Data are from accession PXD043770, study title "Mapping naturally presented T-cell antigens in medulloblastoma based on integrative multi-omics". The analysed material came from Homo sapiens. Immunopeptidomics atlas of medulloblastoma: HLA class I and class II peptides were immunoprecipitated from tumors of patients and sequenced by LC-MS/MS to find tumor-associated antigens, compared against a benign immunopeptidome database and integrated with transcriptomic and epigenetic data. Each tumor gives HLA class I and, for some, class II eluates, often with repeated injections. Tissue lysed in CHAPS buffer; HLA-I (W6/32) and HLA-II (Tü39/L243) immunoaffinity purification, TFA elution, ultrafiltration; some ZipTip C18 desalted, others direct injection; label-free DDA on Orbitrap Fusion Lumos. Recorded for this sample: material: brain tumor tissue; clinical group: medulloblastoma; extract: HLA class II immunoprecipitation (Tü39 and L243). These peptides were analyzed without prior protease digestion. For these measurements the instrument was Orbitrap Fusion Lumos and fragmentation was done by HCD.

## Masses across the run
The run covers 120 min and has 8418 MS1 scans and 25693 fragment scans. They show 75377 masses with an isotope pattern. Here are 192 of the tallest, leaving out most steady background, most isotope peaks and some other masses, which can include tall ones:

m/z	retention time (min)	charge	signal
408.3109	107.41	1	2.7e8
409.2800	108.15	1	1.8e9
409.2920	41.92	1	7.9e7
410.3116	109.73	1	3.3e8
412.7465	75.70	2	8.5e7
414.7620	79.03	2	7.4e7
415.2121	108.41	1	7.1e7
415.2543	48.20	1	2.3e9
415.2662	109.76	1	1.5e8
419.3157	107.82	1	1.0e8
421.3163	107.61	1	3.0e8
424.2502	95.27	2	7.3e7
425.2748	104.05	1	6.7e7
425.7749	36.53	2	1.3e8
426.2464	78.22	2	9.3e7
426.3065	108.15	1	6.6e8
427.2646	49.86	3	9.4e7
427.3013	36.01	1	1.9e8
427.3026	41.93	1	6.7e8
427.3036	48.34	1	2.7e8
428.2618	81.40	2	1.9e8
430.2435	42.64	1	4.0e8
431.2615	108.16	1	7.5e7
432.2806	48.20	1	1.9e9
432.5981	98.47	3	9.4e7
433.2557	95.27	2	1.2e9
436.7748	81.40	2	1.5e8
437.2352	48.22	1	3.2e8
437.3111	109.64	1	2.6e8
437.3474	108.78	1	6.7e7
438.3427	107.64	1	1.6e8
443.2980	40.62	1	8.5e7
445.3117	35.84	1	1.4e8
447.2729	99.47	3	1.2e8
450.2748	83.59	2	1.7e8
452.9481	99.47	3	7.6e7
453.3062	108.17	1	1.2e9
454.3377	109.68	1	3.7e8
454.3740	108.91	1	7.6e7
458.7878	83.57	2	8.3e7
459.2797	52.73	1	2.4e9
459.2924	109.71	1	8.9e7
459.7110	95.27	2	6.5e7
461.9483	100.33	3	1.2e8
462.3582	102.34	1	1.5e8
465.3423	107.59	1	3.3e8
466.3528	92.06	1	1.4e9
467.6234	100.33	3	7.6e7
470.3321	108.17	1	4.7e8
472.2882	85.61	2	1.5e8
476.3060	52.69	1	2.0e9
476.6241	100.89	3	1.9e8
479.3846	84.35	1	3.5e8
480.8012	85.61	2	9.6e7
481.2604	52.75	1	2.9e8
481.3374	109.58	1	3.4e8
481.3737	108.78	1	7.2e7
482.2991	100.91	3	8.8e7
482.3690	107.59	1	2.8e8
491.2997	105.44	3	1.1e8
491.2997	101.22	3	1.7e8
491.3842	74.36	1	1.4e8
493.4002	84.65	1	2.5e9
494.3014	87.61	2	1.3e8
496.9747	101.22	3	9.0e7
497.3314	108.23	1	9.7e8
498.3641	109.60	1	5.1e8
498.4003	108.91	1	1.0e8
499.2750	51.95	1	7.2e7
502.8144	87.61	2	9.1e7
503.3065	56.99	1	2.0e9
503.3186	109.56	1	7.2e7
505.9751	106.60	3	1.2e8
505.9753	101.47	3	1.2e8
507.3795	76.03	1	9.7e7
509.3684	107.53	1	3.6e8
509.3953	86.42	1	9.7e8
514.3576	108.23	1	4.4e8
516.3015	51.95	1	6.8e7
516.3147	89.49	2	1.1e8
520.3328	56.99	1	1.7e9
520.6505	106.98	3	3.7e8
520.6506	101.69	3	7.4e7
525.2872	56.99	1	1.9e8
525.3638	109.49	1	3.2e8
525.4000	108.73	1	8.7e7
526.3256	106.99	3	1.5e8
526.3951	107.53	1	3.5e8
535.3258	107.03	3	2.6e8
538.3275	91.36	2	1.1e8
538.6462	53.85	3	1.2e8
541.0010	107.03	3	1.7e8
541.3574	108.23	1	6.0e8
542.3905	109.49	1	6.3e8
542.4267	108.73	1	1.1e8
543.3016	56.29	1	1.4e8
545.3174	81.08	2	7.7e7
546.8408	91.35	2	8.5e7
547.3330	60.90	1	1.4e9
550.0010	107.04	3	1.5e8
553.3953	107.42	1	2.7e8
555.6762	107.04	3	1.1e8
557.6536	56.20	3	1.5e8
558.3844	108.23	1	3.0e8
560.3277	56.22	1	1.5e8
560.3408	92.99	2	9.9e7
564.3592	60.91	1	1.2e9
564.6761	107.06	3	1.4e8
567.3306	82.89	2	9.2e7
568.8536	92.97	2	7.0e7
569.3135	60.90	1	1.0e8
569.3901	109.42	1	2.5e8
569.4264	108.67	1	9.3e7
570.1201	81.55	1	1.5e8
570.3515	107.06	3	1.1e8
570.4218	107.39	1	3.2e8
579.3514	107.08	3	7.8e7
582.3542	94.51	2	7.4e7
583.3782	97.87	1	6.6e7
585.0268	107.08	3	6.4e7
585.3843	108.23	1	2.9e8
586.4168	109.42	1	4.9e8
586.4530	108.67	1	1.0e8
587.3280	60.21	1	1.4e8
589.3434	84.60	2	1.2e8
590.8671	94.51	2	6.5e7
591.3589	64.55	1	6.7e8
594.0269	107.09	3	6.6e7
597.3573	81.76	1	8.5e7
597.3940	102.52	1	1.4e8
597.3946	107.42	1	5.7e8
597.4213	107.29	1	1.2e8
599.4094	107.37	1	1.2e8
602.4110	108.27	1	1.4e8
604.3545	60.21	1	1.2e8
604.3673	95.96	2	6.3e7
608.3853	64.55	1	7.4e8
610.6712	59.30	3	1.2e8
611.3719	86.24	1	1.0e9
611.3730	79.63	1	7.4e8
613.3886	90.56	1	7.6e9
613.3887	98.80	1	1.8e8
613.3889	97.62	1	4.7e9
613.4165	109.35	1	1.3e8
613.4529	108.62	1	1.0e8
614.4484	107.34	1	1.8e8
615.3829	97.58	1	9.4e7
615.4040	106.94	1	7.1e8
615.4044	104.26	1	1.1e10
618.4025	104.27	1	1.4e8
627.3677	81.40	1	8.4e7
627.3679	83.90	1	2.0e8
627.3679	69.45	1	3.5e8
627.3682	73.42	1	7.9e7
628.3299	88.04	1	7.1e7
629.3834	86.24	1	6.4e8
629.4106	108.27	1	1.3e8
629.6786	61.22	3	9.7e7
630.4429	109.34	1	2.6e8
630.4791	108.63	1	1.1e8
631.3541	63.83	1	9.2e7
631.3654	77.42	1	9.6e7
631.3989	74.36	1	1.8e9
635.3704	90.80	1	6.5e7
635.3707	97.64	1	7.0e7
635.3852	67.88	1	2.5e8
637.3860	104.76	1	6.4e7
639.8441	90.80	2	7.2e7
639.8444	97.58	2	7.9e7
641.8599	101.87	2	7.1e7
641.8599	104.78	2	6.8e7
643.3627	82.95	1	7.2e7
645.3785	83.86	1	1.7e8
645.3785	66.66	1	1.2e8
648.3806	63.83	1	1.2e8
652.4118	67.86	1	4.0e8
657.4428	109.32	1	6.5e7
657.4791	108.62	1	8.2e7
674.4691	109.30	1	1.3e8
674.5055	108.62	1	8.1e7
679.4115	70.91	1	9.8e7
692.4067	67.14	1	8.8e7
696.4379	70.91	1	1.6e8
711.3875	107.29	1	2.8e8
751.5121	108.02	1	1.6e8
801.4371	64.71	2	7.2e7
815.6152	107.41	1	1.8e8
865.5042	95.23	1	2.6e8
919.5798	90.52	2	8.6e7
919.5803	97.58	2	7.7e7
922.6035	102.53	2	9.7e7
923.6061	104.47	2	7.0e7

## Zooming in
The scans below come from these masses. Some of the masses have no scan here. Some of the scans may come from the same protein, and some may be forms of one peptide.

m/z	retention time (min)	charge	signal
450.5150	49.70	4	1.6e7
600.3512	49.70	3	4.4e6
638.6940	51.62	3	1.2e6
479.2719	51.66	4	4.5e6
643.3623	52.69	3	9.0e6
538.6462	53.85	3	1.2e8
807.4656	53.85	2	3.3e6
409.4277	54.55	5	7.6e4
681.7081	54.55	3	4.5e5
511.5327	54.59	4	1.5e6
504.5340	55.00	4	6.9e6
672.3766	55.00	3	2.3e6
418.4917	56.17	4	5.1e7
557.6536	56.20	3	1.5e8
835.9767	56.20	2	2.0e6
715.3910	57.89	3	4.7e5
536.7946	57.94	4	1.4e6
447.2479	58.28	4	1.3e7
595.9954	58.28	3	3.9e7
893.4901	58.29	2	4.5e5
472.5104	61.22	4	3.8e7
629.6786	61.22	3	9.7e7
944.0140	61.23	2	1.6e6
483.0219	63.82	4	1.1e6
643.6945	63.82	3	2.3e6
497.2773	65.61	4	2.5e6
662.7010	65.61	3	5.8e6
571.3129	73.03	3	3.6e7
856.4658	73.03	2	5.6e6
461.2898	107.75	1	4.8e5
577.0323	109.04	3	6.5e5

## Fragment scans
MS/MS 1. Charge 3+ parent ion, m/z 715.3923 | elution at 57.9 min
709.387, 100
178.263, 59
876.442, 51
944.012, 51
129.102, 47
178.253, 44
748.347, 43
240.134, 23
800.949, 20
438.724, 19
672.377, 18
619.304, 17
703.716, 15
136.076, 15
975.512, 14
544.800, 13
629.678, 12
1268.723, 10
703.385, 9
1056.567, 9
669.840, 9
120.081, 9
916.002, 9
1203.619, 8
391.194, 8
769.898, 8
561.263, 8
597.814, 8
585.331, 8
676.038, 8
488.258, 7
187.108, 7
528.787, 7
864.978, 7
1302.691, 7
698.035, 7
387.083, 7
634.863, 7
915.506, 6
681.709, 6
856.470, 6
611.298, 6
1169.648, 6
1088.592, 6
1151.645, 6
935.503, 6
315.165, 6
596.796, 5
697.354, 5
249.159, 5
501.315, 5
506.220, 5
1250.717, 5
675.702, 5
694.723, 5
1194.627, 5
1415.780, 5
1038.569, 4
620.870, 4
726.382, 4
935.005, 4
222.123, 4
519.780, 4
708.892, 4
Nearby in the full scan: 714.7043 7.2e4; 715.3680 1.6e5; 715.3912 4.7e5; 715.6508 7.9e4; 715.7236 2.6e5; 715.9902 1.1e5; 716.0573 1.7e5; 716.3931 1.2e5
Match: EKGTQGKIVDLVKELDRDT (confidence 99%)
Annotation: 709.387: prec-H2O+++ | 876.442: y7 | 944.012: y17++ | 748.347: y6 | 240.134: b2-H2O | 800.949: y14++ | 438.724: y7++ | 672.377: y18+++ | 619.304: y5 | 975.512: y8 | 544.800: y9++ | 629.678: y17+++ | 1268.723: b12 | 1056.567: b10 | 916.002: y16++ isotope | 1203.619: y10 | 391.194: y3 | 585.331: b11++ | 488.258: y8++ | 528.787: b10++ | 864.978: y15++ | 1302.691: y11 | 634.863: b12++ | 915.506: y16++ | 856.470: y15-NH3++ | 1169.648: b11 | 1088.592: y9 | 1151.645: b11-H2O | 935.503: y17-NH3++ | 315.165: b3 | 506.220: y4 | 1250.717: b12-H2O | 1415.780: y12 | 935.005: y17-H2O++ | 519.780: b10-H2O++

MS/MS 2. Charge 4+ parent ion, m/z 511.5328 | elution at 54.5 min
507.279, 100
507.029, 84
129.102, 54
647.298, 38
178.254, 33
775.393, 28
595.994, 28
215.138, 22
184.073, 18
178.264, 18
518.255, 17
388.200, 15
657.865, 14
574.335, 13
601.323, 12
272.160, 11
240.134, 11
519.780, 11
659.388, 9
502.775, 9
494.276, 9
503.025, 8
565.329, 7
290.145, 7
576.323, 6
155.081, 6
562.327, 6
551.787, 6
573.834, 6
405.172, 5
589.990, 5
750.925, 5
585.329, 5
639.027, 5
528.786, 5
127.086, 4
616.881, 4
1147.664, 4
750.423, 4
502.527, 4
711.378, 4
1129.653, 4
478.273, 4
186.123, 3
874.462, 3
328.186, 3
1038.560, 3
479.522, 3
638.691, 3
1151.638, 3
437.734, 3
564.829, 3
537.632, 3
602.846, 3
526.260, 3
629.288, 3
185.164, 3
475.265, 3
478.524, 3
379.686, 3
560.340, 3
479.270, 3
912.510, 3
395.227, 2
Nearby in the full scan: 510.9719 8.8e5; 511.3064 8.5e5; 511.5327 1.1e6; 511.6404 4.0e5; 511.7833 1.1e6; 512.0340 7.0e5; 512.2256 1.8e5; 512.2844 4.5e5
Compared with scan 1, this peptide measures about 101.05 Da lighter. The peaks in common include that scan's b10++ and b11++. Moved by the same mass: that scan's y3 to 290.145 (y2 here), y4 to 405.172 (y3 here), y5 to 518.255 (y4 here), y6 to 647.298 (y5 here), y7 to 775.393 (y6 here).
Match: EKGTQGKIVDLVKELDRD (confidence 99%)
Annotation: 507.279: prec-NH3++++ | 507.029: prec-H2O++++ | 647.298: y5 | 775.393: y6 | 595.994: y16+++ | 518.255: y4 | 388.200: y6++ | 657.865: y11++ | 601.323: y10++ | 240.134: b2-H2O | 519.780: b10-H2O++ | 494.276: y8++ | 290.145: y2 | 576.323: b11-H2O++ | 551.787: y9++ | 405.172: y3 | 750.925: y13++ isotope | 585.329: b11++ | 639.027: y17+++ isotope | 528.786: b10++ | 750.423: y13++ | 711.378: b7-H2O | 186.123: internal-KG | 874.462: y7 | 328.186: internal-IVD | 1038.560: b10-H2O | 479.522: y17++++ isotope | 638.691: y17+++ | 1151.638: b11-H2O | 437.734: y7++ | 526.260: b5-H2O | 629.288: y5-H2O | 379.686: y6-NH3++ | 479.270: y17++++

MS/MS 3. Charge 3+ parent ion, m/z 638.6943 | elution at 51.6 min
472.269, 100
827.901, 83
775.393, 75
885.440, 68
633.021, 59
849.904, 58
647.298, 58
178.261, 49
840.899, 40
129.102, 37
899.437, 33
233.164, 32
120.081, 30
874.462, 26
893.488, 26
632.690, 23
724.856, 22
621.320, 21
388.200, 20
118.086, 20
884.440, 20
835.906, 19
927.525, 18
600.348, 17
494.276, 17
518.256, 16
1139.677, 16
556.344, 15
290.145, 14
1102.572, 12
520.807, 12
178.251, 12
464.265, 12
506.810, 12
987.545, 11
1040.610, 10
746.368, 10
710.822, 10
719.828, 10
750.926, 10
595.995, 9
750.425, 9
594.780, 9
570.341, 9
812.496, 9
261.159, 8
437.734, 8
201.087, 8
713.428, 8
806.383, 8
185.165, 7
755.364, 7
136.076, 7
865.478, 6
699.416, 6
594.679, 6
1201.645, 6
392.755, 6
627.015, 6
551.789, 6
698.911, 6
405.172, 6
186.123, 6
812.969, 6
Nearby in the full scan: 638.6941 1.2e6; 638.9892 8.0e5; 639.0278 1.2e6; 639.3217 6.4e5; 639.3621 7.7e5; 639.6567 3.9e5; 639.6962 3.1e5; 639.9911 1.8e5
Compared with scan 2, the neutral mass is about 129.04 Da lighter. Recurring here: that scan's y6, y6++, y7, y7++, y8++, y9++, y13++ and y16+++. Moved by the same mass, divided by the ion's charge: scan 2's b10++ to 464.265 (b9++ here), b11++ to 520.807 (b10++ here).
Match: KGTQGKIVDLVKELDRD (confidence 99%)
Annotation: 775.393: y6 | 633.021: prec-NH3+++ | 647.298: y5 | 874.462: y7 | 893.488: y16++ | 632.690: prec-H2O+++ | 388.200: y6++ | 927.525: b9 | 600.348: b6 | 494.276: y8++ | 518.256: y4 | 1139.677: b11 | 290.145: y2 | 1102.572: y9 | 520.807: b10++ | 464.265: b9++ | 987.545: y8 | 1040.610: b10 | 750.926: y13++ isotope | 595.995: y16+++ | 750.425: y13++ | 570.341: b11++ | 812.496: b8 | 437.734: y7++ | 713.428: b7 | 699.416: b13++ isotope | 1201.645: y10 | 551.789: y9++ | 698.911: b13++ | 405.172: y3 | 186.123: b2 | 812.969: b15++

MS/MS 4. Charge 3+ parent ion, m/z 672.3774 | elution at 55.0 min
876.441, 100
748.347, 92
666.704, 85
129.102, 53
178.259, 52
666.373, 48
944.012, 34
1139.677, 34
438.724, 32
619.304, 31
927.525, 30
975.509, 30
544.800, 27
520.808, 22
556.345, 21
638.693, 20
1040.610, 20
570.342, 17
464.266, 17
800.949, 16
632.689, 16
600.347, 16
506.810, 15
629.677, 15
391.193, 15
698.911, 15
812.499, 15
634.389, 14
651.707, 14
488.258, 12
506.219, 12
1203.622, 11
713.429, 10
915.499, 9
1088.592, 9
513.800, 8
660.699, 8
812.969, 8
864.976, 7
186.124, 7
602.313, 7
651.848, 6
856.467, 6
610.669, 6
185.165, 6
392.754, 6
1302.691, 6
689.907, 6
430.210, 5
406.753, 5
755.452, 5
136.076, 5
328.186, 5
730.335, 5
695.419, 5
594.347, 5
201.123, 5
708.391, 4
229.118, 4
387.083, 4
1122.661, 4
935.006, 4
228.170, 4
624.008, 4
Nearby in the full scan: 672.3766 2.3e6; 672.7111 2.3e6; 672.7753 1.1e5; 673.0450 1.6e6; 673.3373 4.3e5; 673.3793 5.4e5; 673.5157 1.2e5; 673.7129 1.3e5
Against scan 3, this peptide measures about 101.05 Da heavier. Shared peaks include scan 3's b9, b9++, b10, b10++, b11, b11++, b13++ and b15++. Shifted by that mass: that scan's y2 to 391.193 (y3 here), y3 to 506.219 (y4 here), y4 to 619.304 (y5 here), y5 to 748.347 (y6 here), y6 to 876.441 (y7 here).
Match: KGTQGKIVDLVKELDRDT (confidence 99%)
Annotation: 876.441: y7 | 748.347: y6 | 666.704: prec-NH3+++ | 666.373: prec-H2O+++ | 944.012: y17++ | 1139.677: b11 | 438.724: y7++ | 619.304: y5 | 927.525: b9 | 975.509: y8 | 544.800: y9++ | 520.808: b10++ | 1040.610: b10 | 570.342: b11++ | 464.266: b9++ | 800.949: y14++ | 600.347: b6 | 629.677: y17+++ | 391.193: y3 | 698.911: b13++ | 812.499: b8 | 634.389: b12++ | 488.258: y8++ | 506.219: y4 | 1203.622: y10 | 713.429: b7 | 915.499: y16++ | 1088.592: y9 | 812.969: b15++ | 864.976: y15++ | 186.124: b2 | 602.313: y10++ | 651.848: y11++ | 856.467: y15-NH3++ | 610.669: y16+++ | 1302.691: y11 | 689.907: b13-H2O++ | 430.210: y7-NH3++ | 406.753: b8++ | 755.452: b14++ | 328.186: internal-IVD | 730.335: y6-H2O | 695.419: b7-H2O | 201.123: internal-DL-CO | 708.391: y12++ | 229.118: internal-DL | 1122.661: b11-NH3 | 935.006: y17-H2O++ | 228.170: internal-VK

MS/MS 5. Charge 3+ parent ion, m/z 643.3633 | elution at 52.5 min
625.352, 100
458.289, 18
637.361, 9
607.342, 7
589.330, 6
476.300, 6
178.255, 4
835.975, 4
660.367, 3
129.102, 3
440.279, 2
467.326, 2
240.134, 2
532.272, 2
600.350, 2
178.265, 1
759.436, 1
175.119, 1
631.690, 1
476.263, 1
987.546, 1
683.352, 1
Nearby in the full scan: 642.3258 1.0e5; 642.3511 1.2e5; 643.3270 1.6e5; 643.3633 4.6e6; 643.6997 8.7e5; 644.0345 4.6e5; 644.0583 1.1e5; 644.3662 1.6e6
Against scan 2, the neutral mass is about 115.03 Da lighter. Shifted by that mass, divided by the ion's charge: scan 2's y5 to 532.272 (y4 here), y6 to 660.367 (y5 here), y7 to 759.436 (y6 here), y11++ to 600.350 (y10++ here).
Match: EKGTQGKIVDLVKELDR (confidence 90%)
Annotation: 637.361: prec-H2O+++ | 835.975: y15++ | 660.367: y5 | 240.134: b2-H2O | 532.272: y4 | 600.350: y10++ | 759.436: y6 | 175.119: y1 | 987.546: y8

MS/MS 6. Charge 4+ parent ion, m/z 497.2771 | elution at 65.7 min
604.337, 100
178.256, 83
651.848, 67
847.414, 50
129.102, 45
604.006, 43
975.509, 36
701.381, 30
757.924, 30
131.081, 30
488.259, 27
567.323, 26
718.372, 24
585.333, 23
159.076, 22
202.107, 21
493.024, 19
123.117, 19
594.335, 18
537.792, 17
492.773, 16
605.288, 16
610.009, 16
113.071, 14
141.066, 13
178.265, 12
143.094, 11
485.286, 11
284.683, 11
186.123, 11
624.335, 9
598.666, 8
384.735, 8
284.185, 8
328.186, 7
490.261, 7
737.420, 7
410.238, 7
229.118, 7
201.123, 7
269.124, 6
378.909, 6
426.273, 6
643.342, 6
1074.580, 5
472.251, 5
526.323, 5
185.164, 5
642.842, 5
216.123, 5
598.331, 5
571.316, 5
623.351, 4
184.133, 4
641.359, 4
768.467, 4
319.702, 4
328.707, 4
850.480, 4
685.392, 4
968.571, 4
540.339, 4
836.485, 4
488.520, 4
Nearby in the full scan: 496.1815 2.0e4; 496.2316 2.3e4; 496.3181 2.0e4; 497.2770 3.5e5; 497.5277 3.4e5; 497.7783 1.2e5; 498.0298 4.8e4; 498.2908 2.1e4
Match: GTQGKIVDLVKELDRDTV (confidence 99%)
Annotation: 651.848: y11++ | 847.414: y7 | 975.509: y8 | 701.381: y12++ | 757.924: y13++ | 131.081: a2 | 488.259: y8++ | 567.323: y15+++ | 718.372: y6 | 585.333: b6 | 159.076: b2 | 493.024: prec-NH3++++ | 594.335: y10++ | 537.792: y9++ | 492.773: prec-H2O++++ | 605.288: y5 | 610.009: y16+++ | 141.066: b2-H2O | 186.123: internal-GK | 328.186: internal-IVD | 490.261: y4 | 229.118: internal-DL | 201.123: y2-H2O | 269.124: b3-H2O | 643.342: y11-H2O++ isotope | 1074.580: y9 | 472.251: b5 | 642.842: y11-H2O++ | 850.480: y15++

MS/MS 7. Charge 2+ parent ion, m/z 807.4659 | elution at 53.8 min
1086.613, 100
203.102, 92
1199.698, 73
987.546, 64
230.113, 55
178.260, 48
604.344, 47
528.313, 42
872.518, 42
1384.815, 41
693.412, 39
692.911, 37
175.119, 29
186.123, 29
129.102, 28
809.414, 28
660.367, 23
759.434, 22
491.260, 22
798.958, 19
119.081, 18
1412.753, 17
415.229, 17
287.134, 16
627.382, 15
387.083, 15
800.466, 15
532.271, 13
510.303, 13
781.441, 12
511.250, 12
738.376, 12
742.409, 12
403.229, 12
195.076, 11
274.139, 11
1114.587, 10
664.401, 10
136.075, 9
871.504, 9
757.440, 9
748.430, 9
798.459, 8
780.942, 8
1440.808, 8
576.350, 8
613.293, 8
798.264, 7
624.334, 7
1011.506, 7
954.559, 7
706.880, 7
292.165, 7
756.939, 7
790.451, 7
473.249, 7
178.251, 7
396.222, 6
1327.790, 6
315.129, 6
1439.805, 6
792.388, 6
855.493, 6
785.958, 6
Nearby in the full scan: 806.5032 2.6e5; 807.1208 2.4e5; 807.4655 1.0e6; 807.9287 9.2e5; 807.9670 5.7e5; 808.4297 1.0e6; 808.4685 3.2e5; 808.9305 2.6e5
Against scan 5, this peptide measures about 314.15 Da lighter. The peaks in common include scan 5's y1, y4, y5, y6 and y8.
Match: TQGKIVDLVKELDR (confidence 99%)
Annotation: 1086.613: y9 | 1199.698: y10 | 987.546: y8 | 230.113: b2 | 528.313: b5 | 872.518: y7 | 1384.815: y12 | 693.412: y12++ isotope | 692.911: y12++ | 175.119: y1 | 186.123: internal-GK | 660.367: y5 | 759.434: y6 | 798.958: prec-NH3++ | 415.229: b4 | 287.134: b3 | 627.382: b6 | 532.271: y4 | 510.303: b5-H2O | 742.409: b7 | 403.229: y3 | 664.401: y11++ | 757.440: y13++ isotope | 748.430: y13-NH3++ | 798.459: prec-H2O++ | 1440.808: b13 isotope | 954.559: b9 | 756.939: y13++ | 1327.790: y11 | 1439.805: b13 | 855.493: b8
Further peaks fit a co-eluting peptide: GAYKAIPVAQDLNAPS/2 at m/z 807.93, with 203.102: y2 | 274.139: y3 | 491.260: b5 | 604.344: b6 | 800.466: b8 | 871.504: b9 | 1011.506: y10 | 1114.587: b11 | 1412.753: b14

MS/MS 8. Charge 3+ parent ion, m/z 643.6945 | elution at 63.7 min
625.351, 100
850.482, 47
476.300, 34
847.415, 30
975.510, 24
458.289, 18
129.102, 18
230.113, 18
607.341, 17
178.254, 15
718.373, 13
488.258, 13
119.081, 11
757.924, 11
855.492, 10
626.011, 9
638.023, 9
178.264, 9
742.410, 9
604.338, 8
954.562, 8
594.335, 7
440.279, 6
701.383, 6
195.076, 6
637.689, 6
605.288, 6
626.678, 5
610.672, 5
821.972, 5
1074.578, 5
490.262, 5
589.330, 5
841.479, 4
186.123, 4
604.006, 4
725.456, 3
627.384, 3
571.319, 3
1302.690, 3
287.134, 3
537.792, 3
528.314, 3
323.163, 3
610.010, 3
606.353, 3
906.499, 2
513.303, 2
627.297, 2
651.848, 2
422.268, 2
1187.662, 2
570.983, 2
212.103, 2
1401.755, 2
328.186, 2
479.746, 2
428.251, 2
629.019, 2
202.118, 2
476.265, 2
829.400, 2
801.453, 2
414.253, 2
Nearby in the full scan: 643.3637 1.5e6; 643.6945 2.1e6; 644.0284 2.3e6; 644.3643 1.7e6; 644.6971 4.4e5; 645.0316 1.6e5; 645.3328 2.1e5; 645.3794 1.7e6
Against scan 6, the neutral mass is about 57.02 Da lighter. The peaks in common include that scan's y9, y9++, y10++, y11++, y12++, y13++, y15++ and y16+++. Moved by the same mass: that scan's b6 to 528.314 (b5 here).
Match: TQGKIVDLVKELDRDTV (confidence 99%)
Annotation: 850.482: y15++ | 847.415: y7 | 975.510: y8 | 230.113: b2 | 718.373: y6 | 488.258: y8++ | 757.924: y13++ | 855.492: b8 | 638.023: prec-NH3+++ | 742.410: b7 | 954.562: b9 | 594.335: y10++ | 701.383: y12++ | 637.689: prec-H2O+++ | 605.288: y5 | 821.972: y14++ | 1074.578: y9 | 490.262: y4 | 841.479: y15-H2O++ | 186.123: internal-GK | 627.384: b6 | 1302.690: y11 | 287.134: b3 | 537.792: y9++ | 528.314: b5 | 610.010: y16+++ | 606.353: b11++ | 906.499: b16++ | 651.848: y11++ | 1187.662: y10 | 212.103: b2-H2O | 1401.755: y12 | 328.186: internal-IVD | 479.746: y8-NH3++ | 428.251: b8++ | 202.118: a2 | 829.400: y7-H2O

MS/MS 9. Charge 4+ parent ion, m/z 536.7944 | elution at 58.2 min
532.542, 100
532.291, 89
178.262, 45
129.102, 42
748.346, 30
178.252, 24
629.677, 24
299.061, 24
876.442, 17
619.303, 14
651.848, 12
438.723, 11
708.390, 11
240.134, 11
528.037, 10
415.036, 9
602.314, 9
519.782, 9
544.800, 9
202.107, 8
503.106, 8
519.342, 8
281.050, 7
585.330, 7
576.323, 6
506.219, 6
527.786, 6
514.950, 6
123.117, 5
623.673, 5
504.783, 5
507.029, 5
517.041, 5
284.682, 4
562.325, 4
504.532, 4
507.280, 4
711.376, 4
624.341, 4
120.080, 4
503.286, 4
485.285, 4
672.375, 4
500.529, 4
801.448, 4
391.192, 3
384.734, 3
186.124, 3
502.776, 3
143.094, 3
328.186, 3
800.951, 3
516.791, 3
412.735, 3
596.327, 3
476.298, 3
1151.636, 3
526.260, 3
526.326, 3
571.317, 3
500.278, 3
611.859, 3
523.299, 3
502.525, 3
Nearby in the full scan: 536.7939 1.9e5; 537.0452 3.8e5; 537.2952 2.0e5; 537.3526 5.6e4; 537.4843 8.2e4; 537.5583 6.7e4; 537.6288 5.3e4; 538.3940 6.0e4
Same neutral mass as scan 1, at another charge and at about the same time. Shared peaks include that scan's y5, y6, y7, y7++, y9++, y14++, y17+++ and y18+++.
Match: EKGTQGKIVDLVKELDRDT (confidence 99%)
Annotation: 532.542: prec-NH3++++ | 532.291: prec-H2O++++ | 748.346: y6 | 629.677: y17+++ | 876.442: y7 | 619.303: y5 | 651.848: y11++ | 438.723: y7++ | 708.390: y12++ | 240.134: b2-H2O | 602.314: y10++ | 519.782: b10-H2O++ | 544.800: y9++ | 585.330: b11++ | 576.323: b11-H2O++ | 506.219: y4 | 504.783: y18++++ isotope | 504.532: y18++++ | 711.376: b7-H2O | 672.375: y18+++ | 801.448: y14++ isotope | 391.192: y3 | 186.124: internal-KG | 328.186: internal-IVD | 800.951: y14++ | 412.735: b8-H2O++ | 1151.636: b11-H2O | 526.260: b5-H2O

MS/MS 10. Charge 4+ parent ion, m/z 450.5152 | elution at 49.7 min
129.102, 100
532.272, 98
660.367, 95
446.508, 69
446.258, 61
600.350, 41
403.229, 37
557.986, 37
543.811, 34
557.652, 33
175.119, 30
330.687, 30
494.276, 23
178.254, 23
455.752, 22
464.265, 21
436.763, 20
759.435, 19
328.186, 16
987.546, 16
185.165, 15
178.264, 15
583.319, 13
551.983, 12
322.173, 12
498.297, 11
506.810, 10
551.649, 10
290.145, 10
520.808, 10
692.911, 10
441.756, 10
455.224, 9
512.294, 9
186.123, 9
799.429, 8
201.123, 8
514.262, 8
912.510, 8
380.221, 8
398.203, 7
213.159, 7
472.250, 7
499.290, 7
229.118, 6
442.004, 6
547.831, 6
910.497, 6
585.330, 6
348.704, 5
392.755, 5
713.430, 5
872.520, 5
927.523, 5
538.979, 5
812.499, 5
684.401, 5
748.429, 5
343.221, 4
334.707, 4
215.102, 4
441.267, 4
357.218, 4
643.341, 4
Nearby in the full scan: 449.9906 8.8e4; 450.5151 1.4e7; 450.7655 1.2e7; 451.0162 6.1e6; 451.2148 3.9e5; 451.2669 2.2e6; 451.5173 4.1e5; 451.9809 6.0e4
Against scan 3, this peptide measures about 115.03 Da lighter. Shared peaks include that scan's b2, b6, b7, b8, b9, b9++ and b10++. Moved by the same mass: that scan's y2 to 175.119 (y1 here), y3 to 290.145 (y2 here), y4 to 403.229 (y3 here), y5 to 532.272 (y4 here), y6 to 660.367 (y5 here).
Match: KGTQGKIVDLVKELDR (confidence 99%)
Annotation: 532.272: y4 | 660.367: y5 | 446.508: prec-NH3++++ isotope | 446.258: prec-NH3++++ | 600.350: b6 | 403.229: y3 | 557.986: y15+++ isotope | 543.811: y9++ | 557.652: y15+++ | 175.119: y1 | 330.687: y5++ | 494.276: y8++ | 455.752: b9-NH3++ | 464.265: b9++ | 436.763: y7++ | 759.435: y6 | 328.186: internal-IVD | 987.546: y8 | 185.165: internal-IV-CO | 583.319: b6-NH3 | 322.173: y5-NH3++ | 290.145: y2 | 520.808: b10++ | 692.911: y12++ | 455.224: b5-NH3 | 512.294: b10-NH3++ | 186.123: b2 | 201.123: internal-DL-CO | 514.262: y4-H2O | 380.221: y6++ | 398.203: b4-NH3 | 213.159: internal-IV | 472.250: b5 | 229.118: internal-DL | 910.497: b9-NH3 | 348.704: b7-NH3++ | 713.430: b7 | 872.520: y7 | 927.523: b9 | 812.499: b8 | 684.401: y12-NH3++ | 748.429: y13-NH3++ | 215.102: internal-VD | 441.267: internal-IVDL | 357.218: b7++ | 643.341: y5-NH3

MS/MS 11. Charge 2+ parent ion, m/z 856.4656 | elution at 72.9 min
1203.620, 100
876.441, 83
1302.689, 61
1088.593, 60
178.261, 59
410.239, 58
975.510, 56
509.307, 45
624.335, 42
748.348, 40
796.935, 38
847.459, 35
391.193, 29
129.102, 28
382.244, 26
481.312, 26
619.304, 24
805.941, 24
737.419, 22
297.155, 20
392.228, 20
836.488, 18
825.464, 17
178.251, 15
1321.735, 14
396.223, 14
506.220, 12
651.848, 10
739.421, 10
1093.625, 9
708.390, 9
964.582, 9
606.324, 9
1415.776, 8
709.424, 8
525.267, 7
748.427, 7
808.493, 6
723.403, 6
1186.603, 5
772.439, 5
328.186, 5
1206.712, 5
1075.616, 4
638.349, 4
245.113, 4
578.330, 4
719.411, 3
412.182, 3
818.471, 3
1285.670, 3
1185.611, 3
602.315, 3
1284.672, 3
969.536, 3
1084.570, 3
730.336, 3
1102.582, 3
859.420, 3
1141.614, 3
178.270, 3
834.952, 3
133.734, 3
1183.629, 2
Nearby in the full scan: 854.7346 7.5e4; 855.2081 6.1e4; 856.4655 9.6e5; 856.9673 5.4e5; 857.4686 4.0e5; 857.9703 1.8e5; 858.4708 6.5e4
Compared with scan 4, the neutral mass is about 303.19 Da lighter. Shared peaks include scan 4's y7, y8, y9, y10, y10++, y11, y11++ and y12++. Moved by the same mass: that scan's b6 to 297.155 (b3 here), b7 to 410.239 (b4 here), b8 to 509.307 (b5 here), b9 to 624.335 (b6 here), b10 to 737.419 (b7 here).
Match: [Gln->pyro-Glu]-QGKIVDLVKELDRDT (confidence 99%)
Annotation: 1203.620: y10 | 876.441: y7 | 1302.689: y11 | 1088.593: y9 | 410.239: b4 | 975.510: y8 | 509.307: b5 | 624.335: b6 | 748.348: y6 | 796.935: b14++ | 847.459: prec-H2O++ | 391.193: y3 | 382.244: a4 | 481.312: a5 | 619.304: y5 | 737.419: b7 | 297.155: b3 | 392.228: b4-H2O | 836.488: b8 | 1321.735: b12 | 506.220: y4 | 651.848: y11++ | 739.421: b13++ | 1093.625: b10 | 708.390: y12++ | 964.582: b9 | 606.324: b6-H2O | 1415.776: y12 | 709.424: a7 | 808.493: a8 | 1186.603: y10-NH3 | 772.439: y13++ | 328.186: internal-IVD | 1206.712: b11 | 1075.616: b10-H2O | 719.411: b7-H2O | 818.471: b8-H2O | 1285.670: y11-NH3 | 1185.611: y10-H2O | 602.315: y10++ | 1284.672: y11-H2O | 730.336: y6-H2O | 859.420: y7-NH3

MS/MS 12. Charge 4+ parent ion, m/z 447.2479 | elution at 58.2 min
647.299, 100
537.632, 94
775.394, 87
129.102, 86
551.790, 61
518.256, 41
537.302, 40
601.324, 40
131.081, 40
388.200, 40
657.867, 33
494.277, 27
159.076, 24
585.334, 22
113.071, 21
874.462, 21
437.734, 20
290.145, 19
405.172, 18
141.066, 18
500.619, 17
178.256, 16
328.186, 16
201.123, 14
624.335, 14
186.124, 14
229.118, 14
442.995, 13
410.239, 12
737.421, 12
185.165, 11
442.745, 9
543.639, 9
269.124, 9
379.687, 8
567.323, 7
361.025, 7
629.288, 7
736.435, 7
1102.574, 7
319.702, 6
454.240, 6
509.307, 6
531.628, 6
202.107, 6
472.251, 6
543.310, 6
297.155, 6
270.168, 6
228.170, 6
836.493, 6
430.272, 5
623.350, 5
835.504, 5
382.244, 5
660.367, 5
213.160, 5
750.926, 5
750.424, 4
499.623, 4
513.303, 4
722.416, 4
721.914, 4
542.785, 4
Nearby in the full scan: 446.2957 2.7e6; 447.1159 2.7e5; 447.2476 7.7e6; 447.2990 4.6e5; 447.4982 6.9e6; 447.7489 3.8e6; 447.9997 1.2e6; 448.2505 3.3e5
Against scan 3, the neutral mass is about 128.10 Da lighter. Shared peaks include that scan's y6, y6++, y7, y7++, y8++, y9, y9++ and y13++. Moved by the same mass: that scan's b6 to 472.251 (b5 here), b7 to 585.334 (b6 here).
Match: GTQGKIVDLVKELDRD (confidence 99%)
Annotation: 647.299: y5 | 775.394: y6 | 551.790: y9++ | 518.256: y4 | 601.324: y10++ | 131.081: a2 | 388.200: y6++ | 657.867: y11++ | 494.277: y8++ | 159.076: b2 | 585.334: b6 | 874.462: y7 | 437.734: y7++ | 290.145: y2 | 405.172: y3 | 141.066: b2-H2O | 500.619: y13+++ | 328.186: internal-IVD | 201.123: internal-DL-CO | 186.124: internal-GK | 229.118: internal-DL | 442.995: prec-NH3++++ | 185.165: internal-IV-CO | 442.745: prec-H2O++++ | 269.124: b3-H2O | 379.687: y6-NH3++ | 567.323: b6-H2O | 629.288: y5-H2O | 1102.574: y9 | 454.240: b5-H2O | 472.251: b5 | 543.310: y14+++ | 228.170: internal-VK | 213.160: internal-IV | 750.926: y13++ isotope | 750.424: y13++ | 722.416: y12++ isotope | 721.914: y12++ | 542.785: y9-H2O++

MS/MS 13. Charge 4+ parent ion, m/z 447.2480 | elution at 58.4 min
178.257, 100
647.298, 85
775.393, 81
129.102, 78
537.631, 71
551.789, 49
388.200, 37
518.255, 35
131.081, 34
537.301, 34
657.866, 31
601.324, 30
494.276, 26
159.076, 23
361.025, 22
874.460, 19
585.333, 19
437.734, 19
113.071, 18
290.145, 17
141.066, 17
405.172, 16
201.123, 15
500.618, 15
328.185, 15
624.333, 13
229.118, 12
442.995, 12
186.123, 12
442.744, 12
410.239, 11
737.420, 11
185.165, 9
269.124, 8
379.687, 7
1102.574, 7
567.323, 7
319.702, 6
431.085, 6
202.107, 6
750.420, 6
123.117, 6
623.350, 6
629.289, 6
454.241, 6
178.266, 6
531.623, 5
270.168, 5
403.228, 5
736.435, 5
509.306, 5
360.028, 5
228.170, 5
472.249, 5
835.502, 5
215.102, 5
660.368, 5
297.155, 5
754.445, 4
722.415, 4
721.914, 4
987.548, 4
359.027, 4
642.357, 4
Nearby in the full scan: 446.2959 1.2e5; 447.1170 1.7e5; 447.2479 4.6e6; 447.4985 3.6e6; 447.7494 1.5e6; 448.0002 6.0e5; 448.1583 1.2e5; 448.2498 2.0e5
Same precursor as scan 12 and at about the same time. Shared peaks include scan 12's y8++, y9, y9++, y10++, y11++, y12++, y13++ and y13+++.
Match: GTQGKIVDLVKELDRD (confidence 99%)
Annotation: 647.298: y5 | 775.393: y6 | 551.789: y9++ | 388.200: y6++ | 518.255: y4 | 131.081: a2 | 657.866: y11++ | 601.324: y10++ | 494.276: y8++ | 159.076: b2 | 874.460: y7 | 585.333: b6 | 437.734: y7++ | 290.145: y2 | 141.066: b2-H2O | 405.172: y3 | 201.123: internal-DL-CO | 500.618: y13+++ | 328.185: internal-IVD | 229.118: internal-DL | 442.995: prec-NH3++++ | 186.123: internal-GK | 442.744: prec-H2O++++ | 269.124: b3-H2O | 379.687: y6-NH3++ | 1102.574: y9 | 567.323: b6-H2O | 750.420: y13++ | 629.289: y5-H2O | 454.241: b5-H2O | 228.170: internal-VK | 472.249: b5 | 215.102: internal-VD | 722.415: y12++ isotope | 721.914: y12++ | 987.548: y8

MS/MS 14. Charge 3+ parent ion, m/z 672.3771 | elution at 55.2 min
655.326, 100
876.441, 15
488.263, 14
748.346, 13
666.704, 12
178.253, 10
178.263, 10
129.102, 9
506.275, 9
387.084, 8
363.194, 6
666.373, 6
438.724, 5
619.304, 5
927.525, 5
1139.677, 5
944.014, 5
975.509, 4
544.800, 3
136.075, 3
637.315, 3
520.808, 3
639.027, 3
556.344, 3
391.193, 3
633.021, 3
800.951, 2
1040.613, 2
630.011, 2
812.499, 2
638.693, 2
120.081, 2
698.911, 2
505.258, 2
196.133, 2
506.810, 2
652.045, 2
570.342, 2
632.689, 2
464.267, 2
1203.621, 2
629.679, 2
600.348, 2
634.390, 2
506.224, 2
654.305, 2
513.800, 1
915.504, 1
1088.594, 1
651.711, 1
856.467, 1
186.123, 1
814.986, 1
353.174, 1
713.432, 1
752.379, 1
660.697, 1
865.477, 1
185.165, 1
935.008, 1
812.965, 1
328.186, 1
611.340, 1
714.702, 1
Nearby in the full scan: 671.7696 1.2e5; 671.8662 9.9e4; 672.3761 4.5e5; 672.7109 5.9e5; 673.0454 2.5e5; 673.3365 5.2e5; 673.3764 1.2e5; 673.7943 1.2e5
Same precursor as scan 4 and at about the same time. Shared peaks include scan 4's y8++, y9, y9++, y10, y14++, y16++, y17++ and y17+++.
Match: KGTQGKIVDLVKELDRDT (confidence 99%)
Annotation: 876.441: y7 | 488.263: y8++ | 748.346: y6 | 666.704: prec-NH3+++ | 666.373: prec-H2O+++ | 438.724: y7++ | 619.304: y5 | 927.525: b9 | 1139.677: b11 | 944.014: y17++ | 975.509: y8 | 544.800: y9++ | 520.808: b10++ | 391.193: y3 | 800.951: y14++ | 1040.613: b10 | 630.011: y17+++ isotope | 812.499: b8 | 698.911: b13++ | 570.342: b11++ | 464.267: b9++ | 1203.621: y10 | 629.679: y17+++ | 600.348: b6 | 634.390: b12++ | 506.224: y4 | 915.504: y16++ | 1088.594: y9 | 856.467: y15-NH3++ | 186.123: b2 | 713.432: b7 | 935.008: y17-H2O++ | 812.965: b15++ | 328.186: internal-IVD

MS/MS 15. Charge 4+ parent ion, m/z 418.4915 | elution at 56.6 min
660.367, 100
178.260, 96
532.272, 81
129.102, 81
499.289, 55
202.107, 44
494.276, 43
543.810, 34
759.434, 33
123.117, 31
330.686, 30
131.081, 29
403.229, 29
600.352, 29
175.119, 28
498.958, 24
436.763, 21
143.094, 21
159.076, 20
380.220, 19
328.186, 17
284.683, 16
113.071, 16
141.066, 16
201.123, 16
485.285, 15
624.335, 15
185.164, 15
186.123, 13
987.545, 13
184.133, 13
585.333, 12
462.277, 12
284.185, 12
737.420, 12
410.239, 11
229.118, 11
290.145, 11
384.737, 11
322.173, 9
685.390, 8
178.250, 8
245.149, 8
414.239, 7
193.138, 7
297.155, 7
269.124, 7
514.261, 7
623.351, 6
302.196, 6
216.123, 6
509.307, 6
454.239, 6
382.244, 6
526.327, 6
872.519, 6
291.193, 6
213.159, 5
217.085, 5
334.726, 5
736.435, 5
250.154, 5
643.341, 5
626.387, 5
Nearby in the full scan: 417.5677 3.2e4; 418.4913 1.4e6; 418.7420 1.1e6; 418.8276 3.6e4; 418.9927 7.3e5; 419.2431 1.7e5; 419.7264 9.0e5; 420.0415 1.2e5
Against scan 7, the neutral mass is about 57.02 Da heavier. Recurring here: that scan's y1, y3, y4, y5, y6, y7 and y8. Shifted by that mass: that scan's b5 to 585.333 (b6 here).
Match: GTQGKIVDLVKELDR (confidence 99%)
Annotation: 660.367: y5 | 532.272: y4 | 494.276: y8++ | 543.810: y9++ | 759.434: y6 | 330.686: y5++ | 131.081: a2 | 403.229: y3 | 600.352: y10++ | 175.119: y1 | 436.763: y7++ | 159.076: b2 | 380.220: y6++ | 328.186: internal-IVD | 141.066: b2-H2O | 201.123: internal-DL-CO | 185.164: internal-IV-CO | 186.123: internal-GK | 987.545: y8 | 585.333: b6 | 462.277: y12+++ | 229.118: internal-DL | 290.145: y2 | 322.173: y5-NH3++ | 269.124: b3-H2O | 514.261: y4-H2O | 454.239: b5-H2O | 872.519: y7 | 213.159: internal-IV | 643.341: y5-NH3

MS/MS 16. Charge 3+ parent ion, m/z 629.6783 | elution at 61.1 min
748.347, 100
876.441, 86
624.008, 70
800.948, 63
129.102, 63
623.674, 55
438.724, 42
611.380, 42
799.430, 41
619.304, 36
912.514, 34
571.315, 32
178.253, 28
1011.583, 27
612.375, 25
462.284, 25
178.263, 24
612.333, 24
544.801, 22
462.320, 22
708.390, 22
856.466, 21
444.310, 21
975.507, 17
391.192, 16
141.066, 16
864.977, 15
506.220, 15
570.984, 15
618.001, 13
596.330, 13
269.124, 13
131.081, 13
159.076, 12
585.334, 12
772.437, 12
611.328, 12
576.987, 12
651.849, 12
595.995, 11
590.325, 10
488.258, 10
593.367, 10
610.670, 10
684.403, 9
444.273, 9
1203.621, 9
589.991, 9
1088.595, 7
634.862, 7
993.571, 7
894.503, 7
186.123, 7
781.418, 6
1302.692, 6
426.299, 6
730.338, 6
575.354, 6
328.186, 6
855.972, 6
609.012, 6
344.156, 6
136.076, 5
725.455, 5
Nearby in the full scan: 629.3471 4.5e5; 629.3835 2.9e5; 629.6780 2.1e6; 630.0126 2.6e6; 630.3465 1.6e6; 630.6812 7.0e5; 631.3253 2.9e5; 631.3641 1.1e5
Compared with scan 6, the neutral mass is about 99.07 Da lighter. The peaks in common include scan 6's b2 and b6. Shifted by that mass: scan 6's y4 to 391.192 (y3 here), y5 to 506.220 (y4 here), y6 to 619.304 (y5 here), y7 to 748.347 (y6 here), y8 to 876.441 (y7 here).
Match: GTQGKIVDLVKELDRDT (confidence 99%)
Annotation: 748.347: y6 | 876.441: y7 | 624.008: prec-NH3+++ | 800.948: y14++ | 623.674: prec-H2O+++ | 438.724: y7++ | 799.430: b8 | 619.304: y5 | 912.514: b9 | 1011.583: b10 | 544.801: y9++ | 708.390: y12++ | 856.466: y15-NH3++ | 975.507: y8 | 391.192: y3 | 141.066: b2-H2O | 864.977: y15++ | 506.220: y4 | 269.124: b3-H2O | 131.081: a2 | 159.076: b2 | 585.334: b6 | 772.437: y13++ | 576.987: y15+++ | 651.849: y11++ | 488.258: y8++ | 610.670: y16+++ | 684.403: b7 | 1203.621: y10 | 1088.595: y9 | 634.862: b12++ | 993.571: b10-H2O | 894.503: b9-H2O | 186.123: internal-GK | 781.418: b8-H2O | 1302.692: y11 | 730.338: y6-H2O | 328.186: internal-IVD | 855.972: y15-H2O++ | 344.156: b4

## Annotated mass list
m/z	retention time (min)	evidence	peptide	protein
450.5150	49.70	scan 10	KGTQGKIVDLVKELDR	SERPINA1
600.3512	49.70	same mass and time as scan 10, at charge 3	KGTQGKIVDLVKELDR	SERPINA1
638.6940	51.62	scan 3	KGTQGKIVDLVKELDRD	SERPINA1
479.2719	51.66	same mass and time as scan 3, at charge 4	KGTQGKIVDLVKELDRD	SERPINA1
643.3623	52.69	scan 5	EKGTQGKIVDLVKELDR	SERPINA1
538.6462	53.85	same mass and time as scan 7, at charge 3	TQGKIVDLVKELDR	SERPINA1
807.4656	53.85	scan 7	TQGKIVDLVKELDR	SERPINA1
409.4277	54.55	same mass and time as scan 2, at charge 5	EKGTQGKIVDLVKELDRD	SERPINA1
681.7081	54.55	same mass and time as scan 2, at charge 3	EKGTQGKIVDLVKELDRD	SERPINA1
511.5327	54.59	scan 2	EKGTQGKIVDLVKELDRD	SERPINA1
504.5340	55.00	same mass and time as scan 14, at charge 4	KGTQGKIVDLVKELDRDT	SERPINA1
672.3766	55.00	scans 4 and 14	KGTQGKIVDLVKELDRDT	SERPINA1
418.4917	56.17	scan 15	GTQGKIVDLVKELDR	SERPINA1
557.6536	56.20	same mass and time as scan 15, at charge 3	GTQGKIVDLVKELDR	SERPINA1
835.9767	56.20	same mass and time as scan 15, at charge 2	GTQGKIVDLVKELDR	SERPINA1
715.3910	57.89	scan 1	EKGTQGKIVDLVKELDRDT	SERPINA1
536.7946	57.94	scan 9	EKGTQGKIVDLVKELDRDT	SERPINA1
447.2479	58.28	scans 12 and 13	GTQGKIVDLVKELDRD	SERPINA1
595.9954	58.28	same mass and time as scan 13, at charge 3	GTQGKIVDLVKELDRD	SERPINA1
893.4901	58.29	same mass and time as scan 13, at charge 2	GTQGKIVDLVKELDRD	SERPINA1
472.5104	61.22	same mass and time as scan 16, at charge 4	GTQGKIVDLVKELDRDT	SERPINA1
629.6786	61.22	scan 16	GTQGKIVDLVKELDRDT	SERPINA1
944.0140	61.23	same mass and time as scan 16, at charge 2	GTQGKIVDLVKELDRDT	SERPINA1
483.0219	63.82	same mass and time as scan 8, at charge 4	TQGKIVDLVKELDRDTV	SERPINA1
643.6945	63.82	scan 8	TQGKIVDLVKELDRDTV	SERPINA1
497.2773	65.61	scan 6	GTQGKIVDLVKELDRDTV	SERPINA1
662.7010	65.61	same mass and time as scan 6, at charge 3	GTQGKIVDLVKELDRDTV	SERPINA1
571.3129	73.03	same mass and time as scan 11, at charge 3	[Gln->pyro-Glu]-QGKIVDLVKELDRDT	SERPINA1
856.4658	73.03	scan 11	[Gln->pyro-Glu]-QGKIVDLVKELDRDT	SERPINA1
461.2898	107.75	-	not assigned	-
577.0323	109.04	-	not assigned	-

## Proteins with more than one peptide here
- Scans 1, 2, 3, 4, 5, 6, 7, 8, 9, 10, 11, 12, 13, 14, 15 and 16: 13 peptides of Alpha-1-antitrypsin (SERPINA1, P01009). These scans cover residues 186-205 of its 418 residues.